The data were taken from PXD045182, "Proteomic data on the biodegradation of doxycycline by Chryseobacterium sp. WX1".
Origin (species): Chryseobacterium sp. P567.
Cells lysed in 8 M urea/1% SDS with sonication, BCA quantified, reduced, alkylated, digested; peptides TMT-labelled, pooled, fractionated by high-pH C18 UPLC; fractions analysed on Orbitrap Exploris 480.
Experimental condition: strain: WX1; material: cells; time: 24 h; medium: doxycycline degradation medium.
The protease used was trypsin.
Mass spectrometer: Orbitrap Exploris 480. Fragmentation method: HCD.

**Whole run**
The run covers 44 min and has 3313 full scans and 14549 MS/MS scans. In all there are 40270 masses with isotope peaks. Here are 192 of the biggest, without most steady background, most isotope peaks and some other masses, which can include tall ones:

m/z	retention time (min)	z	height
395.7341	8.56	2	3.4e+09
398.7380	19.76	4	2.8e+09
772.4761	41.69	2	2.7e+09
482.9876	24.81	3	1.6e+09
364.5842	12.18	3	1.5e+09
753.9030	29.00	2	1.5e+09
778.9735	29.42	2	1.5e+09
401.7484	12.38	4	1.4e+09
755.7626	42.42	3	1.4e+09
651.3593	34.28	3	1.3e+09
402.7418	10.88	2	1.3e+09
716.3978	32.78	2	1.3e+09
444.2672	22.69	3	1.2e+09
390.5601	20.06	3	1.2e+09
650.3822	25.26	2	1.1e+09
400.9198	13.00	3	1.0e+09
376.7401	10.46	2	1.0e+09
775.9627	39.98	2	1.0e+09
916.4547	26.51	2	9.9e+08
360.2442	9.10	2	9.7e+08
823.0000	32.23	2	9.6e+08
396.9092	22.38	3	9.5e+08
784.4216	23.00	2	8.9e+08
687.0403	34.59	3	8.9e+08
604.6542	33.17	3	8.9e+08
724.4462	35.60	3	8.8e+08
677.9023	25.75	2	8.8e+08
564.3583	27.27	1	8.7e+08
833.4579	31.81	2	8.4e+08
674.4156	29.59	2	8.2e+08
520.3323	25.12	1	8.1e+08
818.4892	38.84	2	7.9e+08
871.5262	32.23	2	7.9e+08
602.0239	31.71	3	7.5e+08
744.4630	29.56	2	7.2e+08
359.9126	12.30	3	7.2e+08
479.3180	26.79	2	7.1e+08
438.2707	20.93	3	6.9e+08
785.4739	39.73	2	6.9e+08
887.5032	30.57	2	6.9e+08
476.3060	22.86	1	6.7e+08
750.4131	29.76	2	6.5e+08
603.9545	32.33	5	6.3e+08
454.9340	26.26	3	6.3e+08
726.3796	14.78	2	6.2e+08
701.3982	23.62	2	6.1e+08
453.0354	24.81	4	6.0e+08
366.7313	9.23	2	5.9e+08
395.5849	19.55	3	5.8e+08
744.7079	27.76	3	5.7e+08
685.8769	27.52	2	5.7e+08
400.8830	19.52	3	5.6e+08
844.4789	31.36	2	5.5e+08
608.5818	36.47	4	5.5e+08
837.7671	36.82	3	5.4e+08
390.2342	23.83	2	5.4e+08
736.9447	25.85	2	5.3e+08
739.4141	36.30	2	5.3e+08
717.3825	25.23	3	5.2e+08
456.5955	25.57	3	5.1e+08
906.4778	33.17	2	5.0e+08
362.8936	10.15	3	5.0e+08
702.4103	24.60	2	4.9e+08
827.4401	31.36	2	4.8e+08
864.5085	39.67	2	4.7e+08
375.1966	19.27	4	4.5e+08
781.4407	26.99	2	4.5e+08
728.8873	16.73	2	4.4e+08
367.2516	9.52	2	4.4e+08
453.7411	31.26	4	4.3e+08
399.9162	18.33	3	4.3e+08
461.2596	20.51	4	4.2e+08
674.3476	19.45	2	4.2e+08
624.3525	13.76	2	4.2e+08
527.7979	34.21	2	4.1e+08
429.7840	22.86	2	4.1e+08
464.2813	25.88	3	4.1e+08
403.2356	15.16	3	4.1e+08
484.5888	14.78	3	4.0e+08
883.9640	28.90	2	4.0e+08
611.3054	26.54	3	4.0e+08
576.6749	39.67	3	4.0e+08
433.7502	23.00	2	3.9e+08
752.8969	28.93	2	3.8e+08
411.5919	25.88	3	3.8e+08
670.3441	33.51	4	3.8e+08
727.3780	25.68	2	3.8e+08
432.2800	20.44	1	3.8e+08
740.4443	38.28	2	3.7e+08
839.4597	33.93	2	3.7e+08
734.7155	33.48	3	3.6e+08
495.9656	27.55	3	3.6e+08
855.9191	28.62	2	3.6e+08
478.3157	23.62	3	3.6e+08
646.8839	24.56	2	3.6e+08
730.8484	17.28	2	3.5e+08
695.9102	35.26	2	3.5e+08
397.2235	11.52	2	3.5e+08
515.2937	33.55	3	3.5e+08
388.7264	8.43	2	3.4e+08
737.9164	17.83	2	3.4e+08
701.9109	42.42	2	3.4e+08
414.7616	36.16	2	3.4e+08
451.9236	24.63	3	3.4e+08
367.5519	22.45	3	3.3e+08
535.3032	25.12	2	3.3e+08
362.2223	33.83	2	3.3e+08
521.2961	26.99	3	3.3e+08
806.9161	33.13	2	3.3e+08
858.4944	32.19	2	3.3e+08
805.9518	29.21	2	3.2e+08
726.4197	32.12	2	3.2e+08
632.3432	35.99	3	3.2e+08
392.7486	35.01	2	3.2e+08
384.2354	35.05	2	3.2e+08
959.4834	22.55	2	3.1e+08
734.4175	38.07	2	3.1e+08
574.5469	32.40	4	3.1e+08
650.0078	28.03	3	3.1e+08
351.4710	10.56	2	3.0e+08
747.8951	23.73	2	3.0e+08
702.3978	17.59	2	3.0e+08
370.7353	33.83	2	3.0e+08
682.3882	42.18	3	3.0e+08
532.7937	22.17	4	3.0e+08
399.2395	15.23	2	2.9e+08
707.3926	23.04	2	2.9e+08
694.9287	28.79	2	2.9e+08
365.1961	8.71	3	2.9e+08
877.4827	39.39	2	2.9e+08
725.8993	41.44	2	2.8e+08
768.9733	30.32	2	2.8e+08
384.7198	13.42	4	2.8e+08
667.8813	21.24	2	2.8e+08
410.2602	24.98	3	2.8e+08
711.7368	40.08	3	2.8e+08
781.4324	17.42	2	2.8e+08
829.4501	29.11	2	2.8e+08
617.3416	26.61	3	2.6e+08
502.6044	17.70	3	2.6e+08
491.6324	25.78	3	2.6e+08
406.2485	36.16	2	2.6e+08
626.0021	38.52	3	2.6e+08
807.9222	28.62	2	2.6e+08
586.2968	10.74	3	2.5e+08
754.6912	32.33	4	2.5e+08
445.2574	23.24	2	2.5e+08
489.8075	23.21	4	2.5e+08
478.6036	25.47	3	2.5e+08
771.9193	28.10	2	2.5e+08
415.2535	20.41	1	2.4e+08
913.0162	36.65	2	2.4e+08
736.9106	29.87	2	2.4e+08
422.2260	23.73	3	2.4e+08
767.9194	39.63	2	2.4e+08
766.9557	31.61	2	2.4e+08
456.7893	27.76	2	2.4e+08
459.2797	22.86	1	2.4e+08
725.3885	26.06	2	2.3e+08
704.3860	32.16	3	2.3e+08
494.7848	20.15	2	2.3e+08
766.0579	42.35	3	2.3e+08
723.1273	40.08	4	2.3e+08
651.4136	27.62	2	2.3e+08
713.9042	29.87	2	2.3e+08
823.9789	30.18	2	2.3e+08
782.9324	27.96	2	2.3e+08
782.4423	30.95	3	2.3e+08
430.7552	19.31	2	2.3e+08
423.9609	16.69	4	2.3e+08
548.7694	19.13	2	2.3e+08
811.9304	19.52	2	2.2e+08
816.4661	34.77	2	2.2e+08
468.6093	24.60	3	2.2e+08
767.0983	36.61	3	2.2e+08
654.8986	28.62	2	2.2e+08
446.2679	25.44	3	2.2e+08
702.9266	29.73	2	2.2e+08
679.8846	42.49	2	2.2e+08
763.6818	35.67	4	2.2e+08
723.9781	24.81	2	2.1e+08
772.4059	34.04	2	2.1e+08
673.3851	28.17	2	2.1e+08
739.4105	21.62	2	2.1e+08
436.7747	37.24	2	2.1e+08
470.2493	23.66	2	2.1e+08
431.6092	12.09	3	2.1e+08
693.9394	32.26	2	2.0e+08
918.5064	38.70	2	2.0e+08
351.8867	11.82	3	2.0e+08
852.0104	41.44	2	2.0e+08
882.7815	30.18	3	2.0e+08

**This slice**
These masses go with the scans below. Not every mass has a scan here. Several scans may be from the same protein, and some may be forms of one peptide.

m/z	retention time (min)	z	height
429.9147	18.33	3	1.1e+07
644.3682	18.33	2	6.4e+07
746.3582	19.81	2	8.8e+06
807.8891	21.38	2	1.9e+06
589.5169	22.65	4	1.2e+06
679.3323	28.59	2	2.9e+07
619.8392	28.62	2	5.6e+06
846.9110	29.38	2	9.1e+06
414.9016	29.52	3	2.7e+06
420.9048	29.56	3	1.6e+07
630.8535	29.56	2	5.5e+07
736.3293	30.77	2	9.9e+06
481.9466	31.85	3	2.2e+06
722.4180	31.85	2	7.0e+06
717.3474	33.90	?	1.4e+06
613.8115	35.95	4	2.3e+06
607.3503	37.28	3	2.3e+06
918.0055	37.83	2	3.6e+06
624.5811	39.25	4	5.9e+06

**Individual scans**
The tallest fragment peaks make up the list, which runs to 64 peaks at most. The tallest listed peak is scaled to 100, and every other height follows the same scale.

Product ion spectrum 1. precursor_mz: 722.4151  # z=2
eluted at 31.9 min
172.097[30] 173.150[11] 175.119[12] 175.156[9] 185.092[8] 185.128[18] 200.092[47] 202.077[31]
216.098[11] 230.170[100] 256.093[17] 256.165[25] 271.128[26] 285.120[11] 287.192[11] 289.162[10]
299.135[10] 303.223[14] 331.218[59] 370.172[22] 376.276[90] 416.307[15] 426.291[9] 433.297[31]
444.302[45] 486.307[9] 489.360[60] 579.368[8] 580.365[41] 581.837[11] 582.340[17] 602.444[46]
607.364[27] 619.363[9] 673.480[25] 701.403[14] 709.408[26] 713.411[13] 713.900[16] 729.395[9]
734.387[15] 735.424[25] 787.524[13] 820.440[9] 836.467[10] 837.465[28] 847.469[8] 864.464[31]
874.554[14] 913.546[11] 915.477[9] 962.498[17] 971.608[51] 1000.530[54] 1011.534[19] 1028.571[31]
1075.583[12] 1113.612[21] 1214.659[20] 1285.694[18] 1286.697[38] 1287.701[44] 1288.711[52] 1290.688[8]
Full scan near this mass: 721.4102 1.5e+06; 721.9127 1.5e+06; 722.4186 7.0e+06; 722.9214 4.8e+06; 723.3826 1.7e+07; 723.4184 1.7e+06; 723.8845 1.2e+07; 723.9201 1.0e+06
Peak annotations:
mz,ion
185.13,b2
230.17,whole tag
256.17,b3
376.28,y1
619.36,y3
713.41,prec-H2O++
713.90,prec-NH3++
734.39,y4
847.47,y5
962.50,y6
1075.58,y7
Putative peptide: IAAIIDIDENK(+229.16) (90%)
Source protein: Xaa-Pro aminopeptidase (EG352_03690, A0AAD0YQE6, Chryseobacterium indologenes)

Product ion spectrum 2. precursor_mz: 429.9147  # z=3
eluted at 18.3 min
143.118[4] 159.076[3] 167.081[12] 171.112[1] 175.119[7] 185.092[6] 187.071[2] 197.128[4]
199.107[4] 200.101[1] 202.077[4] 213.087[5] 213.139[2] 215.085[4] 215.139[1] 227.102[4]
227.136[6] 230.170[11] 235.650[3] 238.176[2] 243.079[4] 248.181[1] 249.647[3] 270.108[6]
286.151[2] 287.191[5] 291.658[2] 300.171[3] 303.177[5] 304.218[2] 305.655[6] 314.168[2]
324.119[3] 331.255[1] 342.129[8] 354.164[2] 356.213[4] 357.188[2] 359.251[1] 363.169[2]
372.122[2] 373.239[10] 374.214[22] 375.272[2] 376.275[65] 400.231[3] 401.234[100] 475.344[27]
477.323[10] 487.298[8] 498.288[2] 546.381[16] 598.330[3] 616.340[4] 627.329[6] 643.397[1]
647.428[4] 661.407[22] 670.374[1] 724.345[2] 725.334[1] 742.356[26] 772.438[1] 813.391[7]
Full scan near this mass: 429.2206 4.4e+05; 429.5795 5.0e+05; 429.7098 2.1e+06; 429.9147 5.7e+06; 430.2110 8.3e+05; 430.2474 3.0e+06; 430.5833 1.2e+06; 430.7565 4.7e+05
Peak annotations:
mz,ion
143.12,int AV-CO
159.08,int DA-CO
171.11,int AV
187.07,int DA
199.11,int PE-CO
227.10,int PE
230.17,whole tag
238.18,y2++
287.19,b1
324.12,int PED-H2O
342.13,int PED
359.25,y1-NH3
373.24,a2
376.28,y1
401.23,b2
475.34,y2
498.29,b3
546.38,y3
627.33,b4
643.40,y4-H2O
661.41,y4
724.35,b5-H2O
725.33,b5-NH3
742.36,b5
772.44,y5-H2O
813.39,b6
Putative peptide: (+229.16)-GNPEDAVK(+229.16) (99%)
Source protein: a variant or close relative of Xaa-Pro aminopeptidase (EG352_03690, A0AAD0YQE6, Chryseobacterium indologenes)

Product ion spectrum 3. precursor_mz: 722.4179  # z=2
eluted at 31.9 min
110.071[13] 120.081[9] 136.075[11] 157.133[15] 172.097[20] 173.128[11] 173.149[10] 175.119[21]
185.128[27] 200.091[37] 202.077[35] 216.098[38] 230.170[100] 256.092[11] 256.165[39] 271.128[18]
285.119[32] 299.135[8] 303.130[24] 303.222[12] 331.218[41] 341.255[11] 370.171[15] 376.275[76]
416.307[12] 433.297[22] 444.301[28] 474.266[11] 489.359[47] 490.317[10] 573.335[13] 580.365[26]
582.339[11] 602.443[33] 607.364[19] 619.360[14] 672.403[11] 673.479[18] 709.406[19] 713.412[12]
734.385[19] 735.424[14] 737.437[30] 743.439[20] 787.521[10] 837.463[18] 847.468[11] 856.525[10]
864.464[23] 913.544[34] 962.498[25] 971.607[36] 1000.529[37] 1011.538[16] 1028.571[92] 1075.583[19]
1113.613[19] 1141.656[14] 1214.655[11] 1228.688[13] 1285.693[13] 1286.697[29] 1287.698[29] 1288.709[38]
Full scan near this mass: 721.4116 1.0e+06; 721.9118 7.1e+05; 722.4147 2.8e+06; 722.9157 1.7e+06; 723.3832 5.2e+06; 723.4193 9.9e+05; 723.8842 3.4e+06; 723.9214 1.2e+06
Same precursor as scan 1 and at about the same time. Shared peaks include that scan's b2, b3, y1, y3, y4, y5, y6 and y7.
Peak annotations:
mz,ion
157.13,a2
185.13,b2
230.17,whole tag
256.17,b3
376.28,y1
490.32,y2
619.36,y3
713.41,prec-H2O++
734.39,y4
847.47,y5
962.50,y6
1075.58,y7
Putative peptide: IAAIIDIDENK(+229.16) (99%)
Source protein: Xaa-Pro aminopeptidase (EG352_03690, A0AAD0YQE6, Chryseobacterium indologenes)

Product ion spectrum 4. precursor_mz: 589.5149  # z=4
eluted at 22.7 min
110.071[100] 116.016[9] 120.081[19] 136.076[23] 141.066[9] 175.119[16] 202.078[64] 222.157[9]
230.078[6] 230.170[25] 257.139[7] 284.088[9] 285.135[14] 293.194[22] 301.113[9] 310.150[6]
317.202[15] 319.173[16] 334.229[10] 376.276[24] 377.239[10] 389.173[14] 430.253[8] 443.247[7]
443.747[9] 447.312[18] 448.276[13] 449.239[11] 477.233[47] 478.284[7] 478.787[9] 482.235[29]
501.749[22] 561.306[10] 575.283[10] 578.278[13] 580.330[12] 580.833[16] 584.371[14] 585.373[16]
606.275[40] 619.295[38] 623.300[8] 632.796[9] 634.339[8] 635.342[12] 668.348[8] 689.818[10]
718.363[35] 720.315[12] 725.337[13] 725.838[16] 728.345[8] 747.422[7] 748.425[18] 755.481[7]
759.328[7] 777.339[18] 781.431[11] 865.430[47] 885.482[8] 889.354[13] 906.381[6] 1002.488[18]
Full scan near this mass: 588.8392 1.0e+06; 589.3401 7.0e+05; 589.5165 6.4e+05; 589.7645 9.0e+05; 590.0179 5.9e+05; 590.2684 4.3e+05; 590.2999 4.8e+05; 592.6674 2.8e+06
Peak annotations:
mz,ion
110.07,H immonium
120.08,F immonium
136.08,Y immonium
175.12,y1
230.08,int ND
230.17,whole tag
257.14,int FH-CO
285.14,int FH
301.11,int ENG
310.15,y5++
317.20,b1
319.17,y3
449.24,a2
477.23,b2
482.24,y4
501.75,y8++
575.28,y9++
578.28,a3
606.28,b3
619.30,y5
632.80,y10++
689.82,y11++
718.36,y6
720.32,b4
725.34,y12++
725.84,y12++ iso1
759.33,b5-H2O
777.34,b5
865.43,y7
889.35,b6-NH3
906.38,b6
1002.49,y8
Putative peptide: (+229.16)-SC(+57.02)ENGEANDFHFVHYGSR (99%)
Source protein: NADPH dehydrogenase NamA (namA, A0A411DJB1, Chryseobacterium indologenes)

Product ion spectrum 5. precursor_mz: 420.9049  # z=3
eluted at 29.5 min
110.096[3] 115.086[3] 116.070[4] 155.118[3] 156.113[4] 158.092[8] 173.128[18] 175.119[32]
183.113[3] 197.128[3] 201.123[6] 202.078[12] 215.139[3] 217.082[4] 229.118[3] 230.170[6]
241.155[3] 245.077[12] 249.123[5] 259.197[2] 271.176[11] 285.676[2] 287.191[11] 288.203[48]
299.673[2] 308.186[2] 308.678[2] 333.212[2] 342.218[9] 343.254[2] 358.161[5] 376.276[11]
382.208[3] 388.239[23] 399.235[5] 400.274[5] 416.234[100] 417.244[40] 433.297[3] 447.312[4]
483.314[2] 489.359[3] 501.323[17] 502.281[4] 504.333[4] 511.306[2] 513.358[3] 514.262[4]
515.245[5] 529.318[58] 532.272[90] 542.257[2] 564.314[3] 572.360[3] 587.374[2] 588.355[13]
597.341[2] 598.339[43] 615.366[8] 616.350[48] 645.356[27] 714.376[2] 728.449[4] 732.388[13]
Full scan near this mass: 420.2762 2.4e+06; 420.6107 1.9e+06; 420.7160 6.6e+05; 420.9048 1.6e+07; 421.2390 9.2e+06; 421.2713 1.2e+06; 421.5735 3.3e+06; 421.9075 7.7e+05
Peak annotations:
mz,ion
158.09,y1-NH3
173.13,int LS-CO
175.12,y1
183.11,int LS-H2O
201.12,int LS
217.08,int DE-CO
229.12,int LD
230.17,whole tag
245.08,int DE
259.20,a1
271.18,y2-NH3
287.19,b1
288.20,y2
358.16,int LDE
388.24,a2
399.24,y3-H2O
416.23,b2
417.24,y3
501.32,a3
511.31,b3-H2O
514.26,y4-H2O
515.25,y4-NH3
529.32,b3
532.27,y4
588.36,a4
598.34,b4-H2O
616.35,b4
645.36,y5
714.38,y6-H2O
732.39,y6
Putative peptide: (+229.16)-GELSLDEIR (99%)
Source protein: DinB family protein (EU348_14585, A0A411DPV2, Chryseobacterium indologenes)

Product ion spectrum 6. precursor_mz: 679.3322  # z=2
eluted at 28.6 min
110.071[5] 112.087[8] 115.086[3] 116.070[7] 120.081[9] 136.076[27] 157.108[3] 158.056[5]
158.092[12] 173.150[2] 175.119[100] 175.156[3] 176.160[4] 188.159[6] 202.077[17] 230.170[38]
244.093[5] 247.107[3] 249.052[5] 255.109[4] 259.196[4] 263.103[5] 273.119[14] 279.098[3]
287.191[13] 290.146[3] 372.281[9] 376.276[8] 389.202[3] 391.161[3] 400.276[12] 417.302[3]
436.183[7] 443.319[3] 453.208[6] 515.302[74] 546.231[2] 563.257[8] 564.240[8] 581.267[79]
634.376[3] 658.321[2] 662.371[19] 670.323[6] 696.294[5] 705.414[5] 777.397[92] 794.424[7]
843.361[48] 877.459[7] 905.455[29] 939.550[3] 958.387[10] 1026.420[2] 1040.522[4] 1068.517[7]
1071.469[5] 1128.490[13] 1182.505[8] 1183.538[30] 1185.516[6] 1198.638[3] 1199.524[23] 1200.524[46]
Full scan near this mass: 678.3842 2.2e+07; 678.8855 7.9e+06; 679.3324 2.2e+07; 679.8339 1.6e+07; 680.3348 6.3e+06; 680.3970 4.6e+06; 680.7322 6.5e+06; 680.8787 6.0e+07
Peak annotations:
mz,ion
112.09,R-NH3 immonium
120.08,F immonium
136.08,Y immonium
157.11,y1-H2O
158.09,y1-NH3
175.12,y1
230.17,whole tag
244.09,int DQ
259.20,a1
263.10,int DF
273.12,y2-NH3
279.10,int YD
287.19,b1
290.15,y2
372.28,a2
391.16,int FDQ
400.28,b2
436.18,y3-NH3
453.21,y3
515.30,b3
563.26,y4-H2O
564.24,y4-NH3
581.27,y4
634.38,a4
662.37,b4
670.32,prec-H2O++
696.29,y5
777.40,b5
843.36,y6
877.46,a6
905.46,b6
958.39,y7
1040.52,a7
1068.52,b7
1071.47,y8
1183.54,b8
Putative peptide: (+229.16)-GLDFDQYDR (99%)
Source protein: PASTA domain-containing protein (EU348_19605, A0A411DSC3, Chryseobacterium indologenes)

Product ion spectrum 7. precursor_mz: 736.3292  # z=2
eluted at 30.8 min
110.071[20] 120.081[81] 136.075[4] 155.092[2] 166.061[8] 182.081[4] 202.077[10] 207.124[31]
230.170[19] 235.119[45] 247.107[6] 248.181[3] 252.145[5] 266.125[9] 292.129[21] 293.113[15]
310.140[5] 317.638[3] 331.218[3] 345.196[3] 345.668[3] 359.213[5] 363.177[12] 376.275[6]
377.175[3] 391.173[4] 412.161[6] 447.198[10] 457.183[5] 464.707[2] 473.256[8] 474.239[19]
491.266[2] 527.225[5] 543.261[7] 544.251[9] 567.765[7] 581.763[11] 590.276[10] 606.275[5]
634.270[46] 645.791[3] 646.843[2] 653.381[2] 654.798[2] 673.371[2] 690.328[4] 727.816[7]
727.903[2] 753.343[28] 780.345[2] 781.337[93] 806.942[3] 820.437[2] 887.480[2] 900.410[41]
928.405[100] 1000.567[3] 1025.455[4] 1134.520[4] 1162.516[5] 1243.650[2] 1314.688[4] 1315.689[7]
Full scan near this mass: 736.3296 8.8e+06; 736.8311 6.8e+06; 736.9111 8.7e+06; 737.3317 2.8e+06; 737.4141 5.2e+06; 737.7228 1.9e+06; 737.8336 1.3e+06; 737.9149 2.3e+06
Peak annotations:
mz,ion
110.07,H immonium
120.08,F immonium
136.08,Y immonium
182.08,y1
207.12,int PH-CO
230.17,whole tag
235.12,int PH
266.13,int HQ
292.13,y2-H2O
293.11,y2-NH3
310.14,y2
331.22,a1
359.21,b1
363.18,int PHQ
447.20,y3
474.24,b2
527.23,y4-NH3
544.25,y4
581.76,b7++
606.28,a3
634.27,b3
645.79,b8++
727.82,prec-NH3++
753.34,a4
781.34,b4
900.41,a5
928.41,b5
1025.46,b6
1134.52,a7
1162.52,b7
Putative peptide: (+229.16)-EDC(+57.02)FFPHQY (99%)
Source protein: NADPH dehydrogenase NamA (namA, A0A411DJB1, Chryseobacterium indologenes)

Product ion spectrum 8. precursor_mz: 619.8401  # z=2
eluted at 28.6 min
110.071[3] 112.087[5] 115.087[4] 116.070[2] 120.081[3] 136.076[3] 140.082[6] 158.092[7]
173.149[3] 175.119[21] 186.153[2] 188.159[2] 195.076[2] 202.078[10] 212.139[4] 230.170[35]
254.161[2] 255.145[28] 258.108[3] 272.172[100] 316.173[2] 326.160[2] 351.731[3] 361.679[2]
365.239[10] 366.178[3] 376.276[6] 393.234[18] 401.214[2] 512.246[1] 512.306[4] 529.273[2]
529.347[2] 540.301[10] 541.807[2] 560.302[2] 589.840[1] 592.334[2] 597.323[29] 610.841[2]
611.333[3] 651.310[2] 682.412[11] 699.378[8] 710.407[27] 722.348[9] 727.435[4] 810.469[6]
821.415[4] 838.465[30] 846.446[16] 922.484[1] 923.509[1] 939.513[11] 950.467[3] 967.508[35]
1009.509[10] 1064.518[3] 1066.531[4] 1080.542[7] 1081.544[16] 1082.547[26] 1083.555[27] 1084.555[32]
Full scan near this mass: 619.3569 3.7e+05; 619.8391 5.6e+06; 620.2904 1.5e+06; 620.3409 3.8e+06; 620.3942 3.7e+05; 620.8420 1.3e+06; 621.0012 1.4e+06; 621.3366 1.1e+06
Peak annotations:
mz,ion
112.09,R-NH3 immonium
120.08,F immonium
136.08,Y immonium
158.09,y1-NH3
175.12,y1
230.17,whole tag
254.16,y2-H2O
255.15,y2-NH3
258.11,int QE
272.17,y2
365.24,a1
393.23,b1
401.21,y3
512.25,y4-NH3
512.31,a2
529.27,y4
540.30,b2
597.32,b3
682.41,a4
699.38,y6
710.41,b4
810.47,a5
838.47,b5
846.45,y7
939.51,a6
967.51,b6
Putative peptide: (+229.16)-YFGIQEPR (99%)
Source protein: a variant or close relative of Xaa-Pro aminopeptidase (EG352_03690, A0AAD0YQE6, Chryseobacterium indologenes)

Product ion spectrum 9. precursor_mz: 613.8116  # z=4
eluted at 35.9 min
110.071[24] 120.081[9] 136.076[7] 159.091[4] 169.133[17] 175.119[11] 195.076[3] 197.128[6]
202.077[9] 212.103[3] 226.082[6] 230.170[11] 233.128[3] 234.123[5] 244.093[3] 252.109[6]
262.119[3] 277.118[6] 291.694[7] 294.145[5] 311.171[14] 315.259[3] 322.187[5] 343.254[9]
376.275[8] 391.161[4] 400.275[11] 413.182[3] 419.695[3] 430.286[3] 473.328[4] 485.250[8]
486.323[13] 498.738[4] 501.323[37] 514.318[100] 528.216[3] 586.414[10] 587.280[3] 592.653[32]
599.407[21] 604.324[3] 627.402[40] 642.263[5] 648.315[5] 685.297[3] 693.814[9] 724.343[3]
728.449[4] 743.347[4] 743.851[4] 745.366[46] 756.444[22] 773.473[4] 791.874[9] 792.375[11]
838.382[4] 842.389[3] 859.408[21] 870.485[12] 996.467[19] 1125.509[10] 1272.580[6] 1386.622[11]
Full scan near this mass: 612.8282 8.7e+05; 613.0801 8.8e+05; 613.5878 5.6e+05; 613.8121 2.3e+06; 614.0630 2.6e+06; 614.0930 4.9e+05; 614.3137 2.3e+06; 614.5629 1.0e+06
Peak annotations:
mz,ion
110.07,H immonium
120.08,F immonium
136.08,Y immonium
169.13,int PV-CO
175.12,y1
197.13,int PV
212.10,int NP
226.08,int EN-H2O
230.17,whole tag
234.12,int NF-CO
244.09,int EN
252.11,int HN
262.12,int NF
277.12,int FE
311.17,int NPV
315.26,a1
322.19,y2
343.25,b1
391.16,int NFE
400.28,b2
485.25,y3
486.32,a3
498.74,y7++
514.32,b3
528.22,int NFEH
587.28,int PVNFE
599.41,a4
627.40,b4
648.32,y4
685.30,y10-NH3++
693.81,y10++
724.34,int PVNFEH
728.45,a5
743.35,y11++
743.85,y11++ iso1
745.37,y5
756.44,b5
791.87,y12++
792.38,y12++ iso1
842.39,y6-NH3
859.41,y6
870.49,b6
996.47,y7
1125.51,y8
1272.58,y9
1386.62,y10
Putative peptide: (+229.16)-LGNIENPVNFEHNPYYFR (99%)
Source protein: Xaa-Pro aminopeptidase (EG352_03690, A0AAD0YQE6, Chryseobacterium indologenes)

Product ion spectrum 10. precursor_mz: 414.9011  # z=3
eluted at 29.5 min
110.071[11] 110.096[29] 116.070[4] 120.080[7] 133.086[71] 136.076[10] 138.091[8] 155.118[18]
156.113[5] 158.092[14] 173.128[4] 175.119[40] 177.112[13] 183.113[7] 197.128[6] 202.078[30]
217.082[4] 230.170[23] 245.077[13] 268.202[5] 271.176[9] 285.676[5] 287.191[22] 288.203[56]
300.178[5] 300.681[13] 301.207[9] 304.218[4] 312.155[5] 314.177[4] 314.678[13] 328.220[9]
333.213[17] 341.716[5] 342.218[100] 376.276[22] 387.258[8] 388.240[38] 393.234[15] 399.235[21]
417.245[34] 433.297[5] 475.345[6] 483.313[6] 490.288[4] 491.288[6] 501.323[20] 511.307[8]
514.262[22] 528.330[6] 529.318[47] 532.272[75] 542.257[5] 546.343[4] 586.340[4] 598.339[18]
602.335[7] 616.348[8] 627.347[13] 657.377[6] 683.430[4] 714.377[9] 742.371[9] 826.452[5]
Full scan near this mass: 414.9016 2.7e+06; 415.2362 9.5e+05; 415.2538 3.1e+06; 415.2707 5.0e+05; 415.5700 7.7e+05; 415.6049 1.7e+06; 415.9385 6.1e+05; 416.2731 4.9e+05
Compared with scan 5, this peptide measures about 18.01 Da lighter. Shared peaks include scan 5's b1, b3, b4, y1, y2 and y3. Shifted by that mass: that scan's y4 to 514.26, y5 to 627.35, y6 to 714.38.
Peak annotations:
mz,ion
158.09,y1-NH3
175.12,y1
230.17,whole tag
271.18,y2-NH3
287.19,b1
288.20,y2
314.18,y5++
388.24,a2
399.24,y3-H2O
417.25,y3
501.32,a3
511.31,b3-H2O
514.26,y4
529.32,b3
598.34,b4-H2O
616.35,b4
627.35,y5
714.38,y6
826.45,b6
Putative peptide: (+229.16)-GELSLD(-18.01)EIR (55%); (+229.16)-GELS(-18.01)LDEIR (5%)
Source protein: DinB family protein (EU348_14585, A0A411DPV2, Chryseobacterium indologenes), if the peptide is right

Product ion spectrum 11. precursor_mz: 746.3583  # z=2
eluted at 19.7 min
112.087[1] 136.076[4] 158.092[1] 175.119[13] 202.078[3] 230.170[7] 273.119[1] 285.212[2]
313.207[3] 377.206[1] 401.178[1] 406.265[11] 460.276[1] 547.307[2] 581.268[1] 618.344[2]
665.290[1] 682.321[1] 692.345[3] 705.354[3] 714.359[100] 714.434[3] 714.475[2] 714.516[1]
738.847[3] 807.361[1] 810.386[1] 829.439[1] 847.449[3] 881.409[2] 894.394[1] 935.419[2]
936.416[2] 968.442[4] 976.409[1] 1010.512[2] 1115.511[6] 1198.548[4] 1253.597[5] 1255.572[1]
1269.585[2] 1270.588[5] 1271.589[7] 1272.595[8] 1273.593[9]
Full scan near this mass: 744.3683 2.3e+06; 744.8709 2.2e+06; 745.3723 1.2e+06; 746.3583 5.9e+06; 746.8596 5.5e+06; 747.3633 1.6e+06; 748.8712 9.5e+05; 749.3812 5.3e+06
Peak annotations:
mz,ion
112.09,R-NH3 immonium
136.08,Y immonium
158.09,y1-NH3
175.12,y1
230.17,whole tag
273.12,y2-NH3
377.21,b1
401.18,y3-NH3
460.28,b2-CH4SO
547.31,b3-CH4SO
581.27,y4
618.34,b4-CH4SO
665.29,y5-NH3
682.32,y5
714.36,prec-CH4SO++
847.45,b6-CH4SO
881.41,y7
968.44,y8
1010.51,b7-CH4SO
1115.51,y9
1253.60,b9-CH4SO
Putative peptide: (+229.16)-M(+15.99)FSAQTYQDR (99%)
Source protein: Xaa-Pro aminopeptidase (EG352_03690, A0AAD0YQE6, Chryseobacterium indologenes)

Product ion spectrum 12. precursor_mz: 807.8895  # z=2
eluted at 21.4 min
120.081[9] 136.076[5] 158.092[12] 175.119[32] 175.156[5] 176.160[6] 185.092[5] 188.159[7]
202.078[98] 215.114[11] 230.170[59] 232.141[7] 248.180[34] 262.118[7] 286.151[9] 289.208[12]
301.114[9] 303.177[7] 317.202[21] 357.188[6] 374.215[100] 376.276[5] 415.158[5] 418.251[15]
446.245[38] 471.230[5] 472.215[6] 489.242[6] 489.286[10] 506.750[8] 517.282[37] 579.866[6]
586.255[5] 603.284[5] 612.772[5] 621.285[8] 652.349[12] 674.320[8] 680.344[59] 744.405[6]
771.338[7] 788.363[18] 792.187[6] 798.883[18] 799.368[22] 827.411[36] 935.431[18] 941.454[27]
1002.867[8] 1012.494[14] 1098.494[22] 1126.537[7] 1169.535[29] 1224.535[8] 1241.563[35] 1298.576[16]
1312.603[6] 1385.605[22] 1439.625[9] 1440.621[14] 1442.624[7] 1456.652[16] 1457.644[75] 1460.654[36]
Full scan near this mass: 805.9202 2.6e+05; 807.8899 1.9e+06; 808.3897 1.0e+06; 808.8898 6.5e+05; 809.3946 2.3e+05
Peak annotations:
mz,ion
120.08,F immonium
136.08,Y immonium
158.09,y1-NH3
175.12,y1
215.11,y2-NH3
230.17,whole tag
232.14,y2
262.12,int FN
286.15,y3-NH3
289.21,a1
301.11,int AND
303.18,y3
317.20,b1
357.19,y4-NH3
374.22,y4
415.16,int NAND
418.25,a2
446.25,b2
471.23,y5-H2O
472.22,y5-NH3
489.24,y5
489.29,a3
517.28,b3
586.26,y6-NH3
603.28,y6
652.35,a4
674.32,y7
680.34,b4
771.34,y8-NH3
788.36,y8
798.88,prec-H2O++
799.37,prec-NH3++
827.41,b5
935.43,y9
941.45,b6
1012.49,b7
1098.49,y10
1126.54,b8
1169.54,y11
1224.54,b9-NH3
1241.56,b9
1298.58,y12
1312.60,b10
Putative peptide: (+229.16)-SEAYFNANDAAGR (99%)
Source protein: SCP domain-containing protein (EU348_15680, A0A411DQ95, Chryseobacterium indologenes)

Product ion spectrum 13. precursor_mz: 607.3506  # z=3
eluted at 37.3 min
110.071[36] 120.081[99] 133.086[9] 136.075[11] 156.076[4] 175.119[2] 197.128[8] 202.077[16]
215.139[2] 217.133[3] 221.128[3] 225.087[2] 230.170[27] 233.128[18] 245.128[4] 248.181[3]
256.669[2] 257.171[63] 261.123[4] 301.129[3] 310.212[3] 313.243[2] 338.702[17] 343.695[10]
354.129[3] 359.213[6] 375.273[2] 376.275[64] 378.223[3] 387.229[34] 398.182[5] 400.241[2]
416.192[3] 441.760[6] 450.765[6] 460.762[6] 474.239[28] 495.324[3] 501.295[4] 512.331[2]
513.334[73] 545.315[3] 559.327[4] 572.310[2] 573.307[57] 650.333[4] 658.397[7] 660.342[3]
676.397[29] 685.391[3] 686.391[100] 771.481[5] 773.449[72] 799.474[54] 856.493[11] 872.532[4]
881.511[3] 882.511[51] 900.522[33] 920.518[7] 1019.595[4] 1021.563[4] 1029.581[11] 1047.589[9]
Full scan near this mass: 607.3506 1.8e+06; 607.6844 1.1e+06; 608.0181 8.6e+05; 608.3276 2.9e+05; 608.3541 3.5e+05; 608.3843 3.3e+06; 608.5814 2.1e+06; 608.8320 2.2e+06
Peak annotations:
mz,ion
110.07,H immonium
120.08,F immonium
136.08,Y immonium
197.13,int LT-H2O
215.14,int LT
217.13,int FP-CO
230.17,whole tag
233.13,int PY-CO
245.13,int FP
257.17,y2++
261.12,int PY
301.13,int YH
338.70,y3++
359.21,b1
376.28,y1
387.23,y4++
398.18,int PYH
460.76,y5++
474.24,b2
495.32,y2-H2O
513.33,y2
545.32,a3
573.31,b3
658.40,a4
676.40,y3
686.39,b4
771.48,a5
773.45,y4
799.47,b5
872.53,a6
882.51,b6-H2O
900.52,b6
920.52,y5
1019.60,a7
1021.56,y6
1029.58,b7-H2O
1047.59,b7
Putative peptide: (+229.16)-EDVLLTFPYHK(+229.16) (99%)
Source protein: Polyphosphate kinase (ppk1, A0A411DJF4, Chryseobacterium indologenes)

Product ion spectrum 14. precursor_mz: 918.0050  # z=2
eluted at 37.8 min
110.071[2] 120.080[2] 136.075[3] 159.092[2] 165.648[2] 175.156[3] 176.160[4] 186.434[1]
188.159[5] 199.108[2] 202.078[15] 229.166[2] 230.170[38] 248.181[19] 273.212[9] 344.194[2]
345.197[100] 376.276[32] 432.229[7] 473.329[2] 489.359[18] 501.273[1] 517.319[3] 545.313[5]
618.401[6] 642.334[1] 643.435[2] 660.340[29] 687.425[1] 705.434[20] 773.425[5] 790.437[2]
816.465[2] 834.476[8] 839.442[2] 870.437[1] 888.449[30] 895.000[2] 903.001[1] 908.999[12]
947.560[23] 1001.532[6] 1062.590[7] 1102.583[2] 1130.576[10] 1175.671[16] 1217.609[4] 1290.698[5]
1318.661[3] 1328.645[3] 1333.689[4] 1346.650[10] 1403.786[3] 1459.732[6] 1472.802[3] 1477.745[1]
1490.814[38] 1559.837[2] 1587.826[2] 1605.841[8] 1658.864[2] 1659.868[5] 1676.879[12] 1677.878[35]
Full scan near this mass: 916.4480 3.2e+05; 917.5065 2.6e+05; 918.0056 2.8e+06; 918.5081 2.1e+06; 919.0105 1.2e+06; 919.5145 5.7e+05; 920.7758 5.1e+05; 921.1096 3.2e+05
Peak annotations:
mz,ion
230.17,whole tag
345.20,b1
376.28,y1
432.23,b2
489.36,y2
517.32,a3
545.31,b3
618.40,y3
642.33,b4-H2O
660.34,b4
687.43,y4-H2O
705.43,y4
773.43,b5
816.47,y5-H2O
834.48,y5
870.44,b6-H2O
888.45,b6
909.00,prec-H2O++
947.56,y6
1001.53,b7
1062.59,y7
1102.58,a8
1130.58,b8
1175.67,y8
1217.61,b9
1290.70,y9
1318.66,a10
1328.65,b10-H2O
1346.65,b10
1403.79,y10
1459.73,b11
1472.80,y11-H2O
1490.81,y11
Putative peptide: (+229.16)-N(+0.98)SLDLDLESEIK(+229.16) (99%)
Source protein: DinB family protein (EU348_14585, A0A411DPV2, Chryseobacterium indologenes)

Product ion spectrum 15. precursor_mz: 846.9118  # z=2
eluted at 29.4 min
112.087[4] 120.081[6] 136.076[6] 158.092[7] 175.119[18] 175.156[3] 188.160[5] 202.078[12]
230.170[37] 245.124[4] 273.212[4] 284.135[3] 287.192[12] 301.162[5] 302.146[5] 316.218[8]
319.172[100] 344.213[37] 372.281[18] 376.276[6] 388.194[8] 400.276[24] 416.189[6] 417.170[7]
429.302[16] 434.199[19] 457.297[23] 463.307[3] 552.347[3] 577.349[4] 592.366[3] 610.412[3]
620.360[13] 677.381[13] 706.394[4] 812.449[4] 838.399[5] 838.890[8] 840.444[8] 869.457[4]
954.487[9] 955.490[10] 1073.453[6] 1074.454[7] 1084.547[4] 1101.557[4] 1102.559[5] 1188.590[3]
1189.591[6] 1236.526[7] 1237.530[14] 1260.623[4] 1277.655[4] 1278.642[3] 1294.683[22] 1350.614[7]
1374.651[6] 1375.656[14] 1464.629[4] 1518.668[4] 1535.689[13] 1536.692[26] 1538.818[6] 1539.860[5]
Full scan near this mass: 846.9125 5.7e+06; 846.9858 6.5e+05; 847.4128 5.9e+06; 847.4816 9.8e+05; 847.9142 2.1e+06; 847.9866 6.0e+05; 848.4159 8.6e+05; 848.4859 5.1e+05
Peak annotations:
mz,ion
112.09,R-NH3 immonium
120.08,F immonium
136.08,Y immonium
158.09,y1-NH3
175.12,y1
230.17,whole tag
245.12,y2-NH3
301.16,y3-H2O
302.15,y3-NH3
316.22,a1
319.17,y3
344.21,b1
416.19,y4-H2O
417.17,y4-NH3
429.30,a2
434.20,y4
457.30,b2
592.37,a3
620.36,b3
677.38,b4
812.45,a5
838.40,prec-NH3++
840.44,b5
954.49,b6
955.49,b6 iso1
1101.56,b7
1102.56,b7 iso1
1188.59,b8
1236.53,y11
1374.65,b10
Putative peptide: (+229.16)-NIYGYNFSAN(+0.98)GSR (99%)
Source protein: TonB-dependent receptor (EU348_19055, A0A411DS12, Chryseobacterium indologenes)

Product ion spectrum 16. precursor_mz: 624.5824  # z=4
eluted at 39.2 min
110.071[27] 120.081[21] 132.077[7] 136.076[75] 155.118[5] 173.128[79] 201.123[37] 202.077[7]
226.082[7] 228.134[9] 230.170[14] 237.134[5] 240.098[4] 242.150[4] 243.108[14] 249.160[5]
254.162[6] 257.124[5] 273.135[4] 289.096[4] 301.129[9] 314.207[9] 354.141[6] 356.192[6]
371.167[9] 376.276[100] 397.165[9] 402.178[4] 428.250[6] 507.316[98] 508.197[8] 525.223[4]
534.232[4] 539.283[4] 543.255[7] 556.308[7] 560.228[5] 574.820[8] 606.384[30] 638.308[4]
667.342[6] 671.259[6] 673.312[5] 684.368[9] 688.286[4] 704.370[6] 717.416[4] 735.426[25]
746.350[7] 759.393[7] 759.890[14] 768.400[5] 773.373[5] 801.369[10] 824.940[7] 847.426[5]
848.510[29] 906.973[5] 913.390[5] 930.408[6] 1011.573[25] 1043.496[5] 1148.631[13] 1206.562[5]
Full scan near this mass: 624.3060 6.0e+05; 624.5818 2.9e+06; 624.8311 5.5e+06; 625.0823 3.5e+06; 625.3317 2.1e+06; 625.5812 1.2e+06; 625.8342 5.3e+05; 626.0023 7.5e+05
Peak annotations:
mz,ion
110.07,H immonium
136.08,Y immonium
173.13,a2
201.12,b2
228.13,int IN
230.17,whole tag
237.13,int VH
242.15,int LQ
243.11,int NQ
254.16,y2++
257.12,int QQ
273.14,int HY-CO
289.10,int QC(+57.02)
301.13,int HY
314.21,b3
356.19,int INQ
371.17,int NQQ
376.28,y1
397.17,int C(+57.02)VH
402.18,int LQC(+57.02)
428.25,b4
507.32,y2
525.22,int QC(+57.02)VH
534.23,int NQQY
539.28,b5-NH3
543.26,int HYLE
556.31,b5
560.23,int C(+57.02)VHY
574.82,y7++
606.38,y3
667.34,b6-NH3
684.37,b6
704.37,y9++
717.42,y4-H2O
735.43,y4
759.39,y10-H2O++
759.89,y10-NH3++
768.40,y10++
824.94,y11++
847.43,b7
848.51,y5
1011.57,y6
1148.63,y7
Putative peptide: SLINQQYLQC(+57.02)VHYLEVMK(+229.16) (99%)
Source protein: DinB family protein (EU348_14585, A0A411DPV2, Chryseobacterium indologenes)

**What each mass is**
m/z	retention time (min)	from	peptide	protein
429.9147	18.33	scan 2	(+229.16)-GNPEDAVK(+229.16)	a variant or close relative of Xaa-Pro aminopeptidase (A0AAD0YQE6)
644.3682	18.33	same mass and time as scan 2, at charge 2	(+229.16)-GNPEDAVK(+229.16)	a variant or close relative of Xaa-Pro aminopeptidase (A0AAD0YQE6)
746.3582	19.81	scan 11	(+229.16)-M(+15.99)FSAQTYQDR	Xaa-Pro aminopeptidase (A0AAD0YQE6)
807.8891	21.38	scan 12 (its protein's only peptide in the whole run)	(+229.16)-SEAYFNANDAAGR	SCP domain-containing protein (A0A411DQ95) (rests on one peptide)
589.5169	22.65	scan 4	(+229.16)-SC(+57.02)ENGEANDFHFVHYGSR	namA
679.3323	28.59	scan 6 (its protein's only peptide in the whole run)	(+229.16)-GLDFDQYDR	PASTA domain-containing protein (A0A411DSC3) (rests on one peptide)
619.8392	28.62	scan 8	(+229.16)-YFGIQEPR	a variant or close relative of Xaa-Pro aminopeptidase (A0AAD0YQE6)
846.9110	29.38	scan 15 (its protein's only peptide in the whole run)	(+229.16)-NIYGYNFSAN(+0.98)GSR	TonB-dependent receptor (A0A411DS12) (rests on one peptide)
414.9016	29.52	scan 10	(+229.16)-GELSLD(-18.01)EIR (uncertain)	DinB family protein (A0A411DPV2), if the peptide is right
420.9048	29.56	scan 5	(+229.16)-GELSLDEIR	DinB family protein (A0A411DPV2)
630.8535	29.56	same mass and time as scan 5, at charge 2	(+229.16)-GELSLDEIR	DinB family protein (A0A411DPV2)
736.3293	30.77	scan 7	(+229.16)-EDC(+57.02)FFPHQY	namA
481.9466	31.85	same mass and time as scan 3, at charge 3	IAAIIDIDENK(+229.16)	Xaa-Pro aminopeptidase (A0AAD0YQE6)
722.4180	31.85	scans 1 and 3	IAAIIDIDENK(+229.16)	Xaa-Pro aminopeptidase (A0AAD0YQE6)
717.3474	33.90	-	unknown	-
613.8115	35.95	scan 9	(+229.16)-LGNIENPVNFEHNPYYFR	Xaa-Pro aminopeptidase (A0AAD0YQE6)
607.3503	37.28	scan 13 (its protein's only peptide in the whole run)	(+229.16)-EDVLLTFPYHK(+229.16)	ppk1 (rests on one peptide)
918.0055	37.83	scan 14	(+229.16)-N(+0.98)SLDLDLESEIK(+229.16)	DinB family protein (A0A411DPV2)
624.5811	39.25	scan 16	SLINQQYLQC(+57.02)VHYLEVMK(+229.16)	DinB family protein (A0A411DPV2)

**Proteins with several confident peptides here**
- Scans 1, 2, 3, 8, 9 and 11: 5 peptides of Xaa-Pro aminopeptidase (EG352_03690, A0AAD0YQE6, Chryseobacterium indologenes) or of its close relatives.
- Scans 4 and 7: 2 peptides of NADPH dehydrogenase NamA (namA, A0A411DJB1, Chryseobacterium indologenes). These scans cover residues 26-43 and 335-343 of its 350 residues.
- Scans 5, 14 and 16: 3 peptides of DinB family protein (EU348_14585, A0A411DPV2, Chryseobacterium indologenes). These scans cover residues 71-82 and 112-138 of its 187 residues. Scan 10 may belong here too.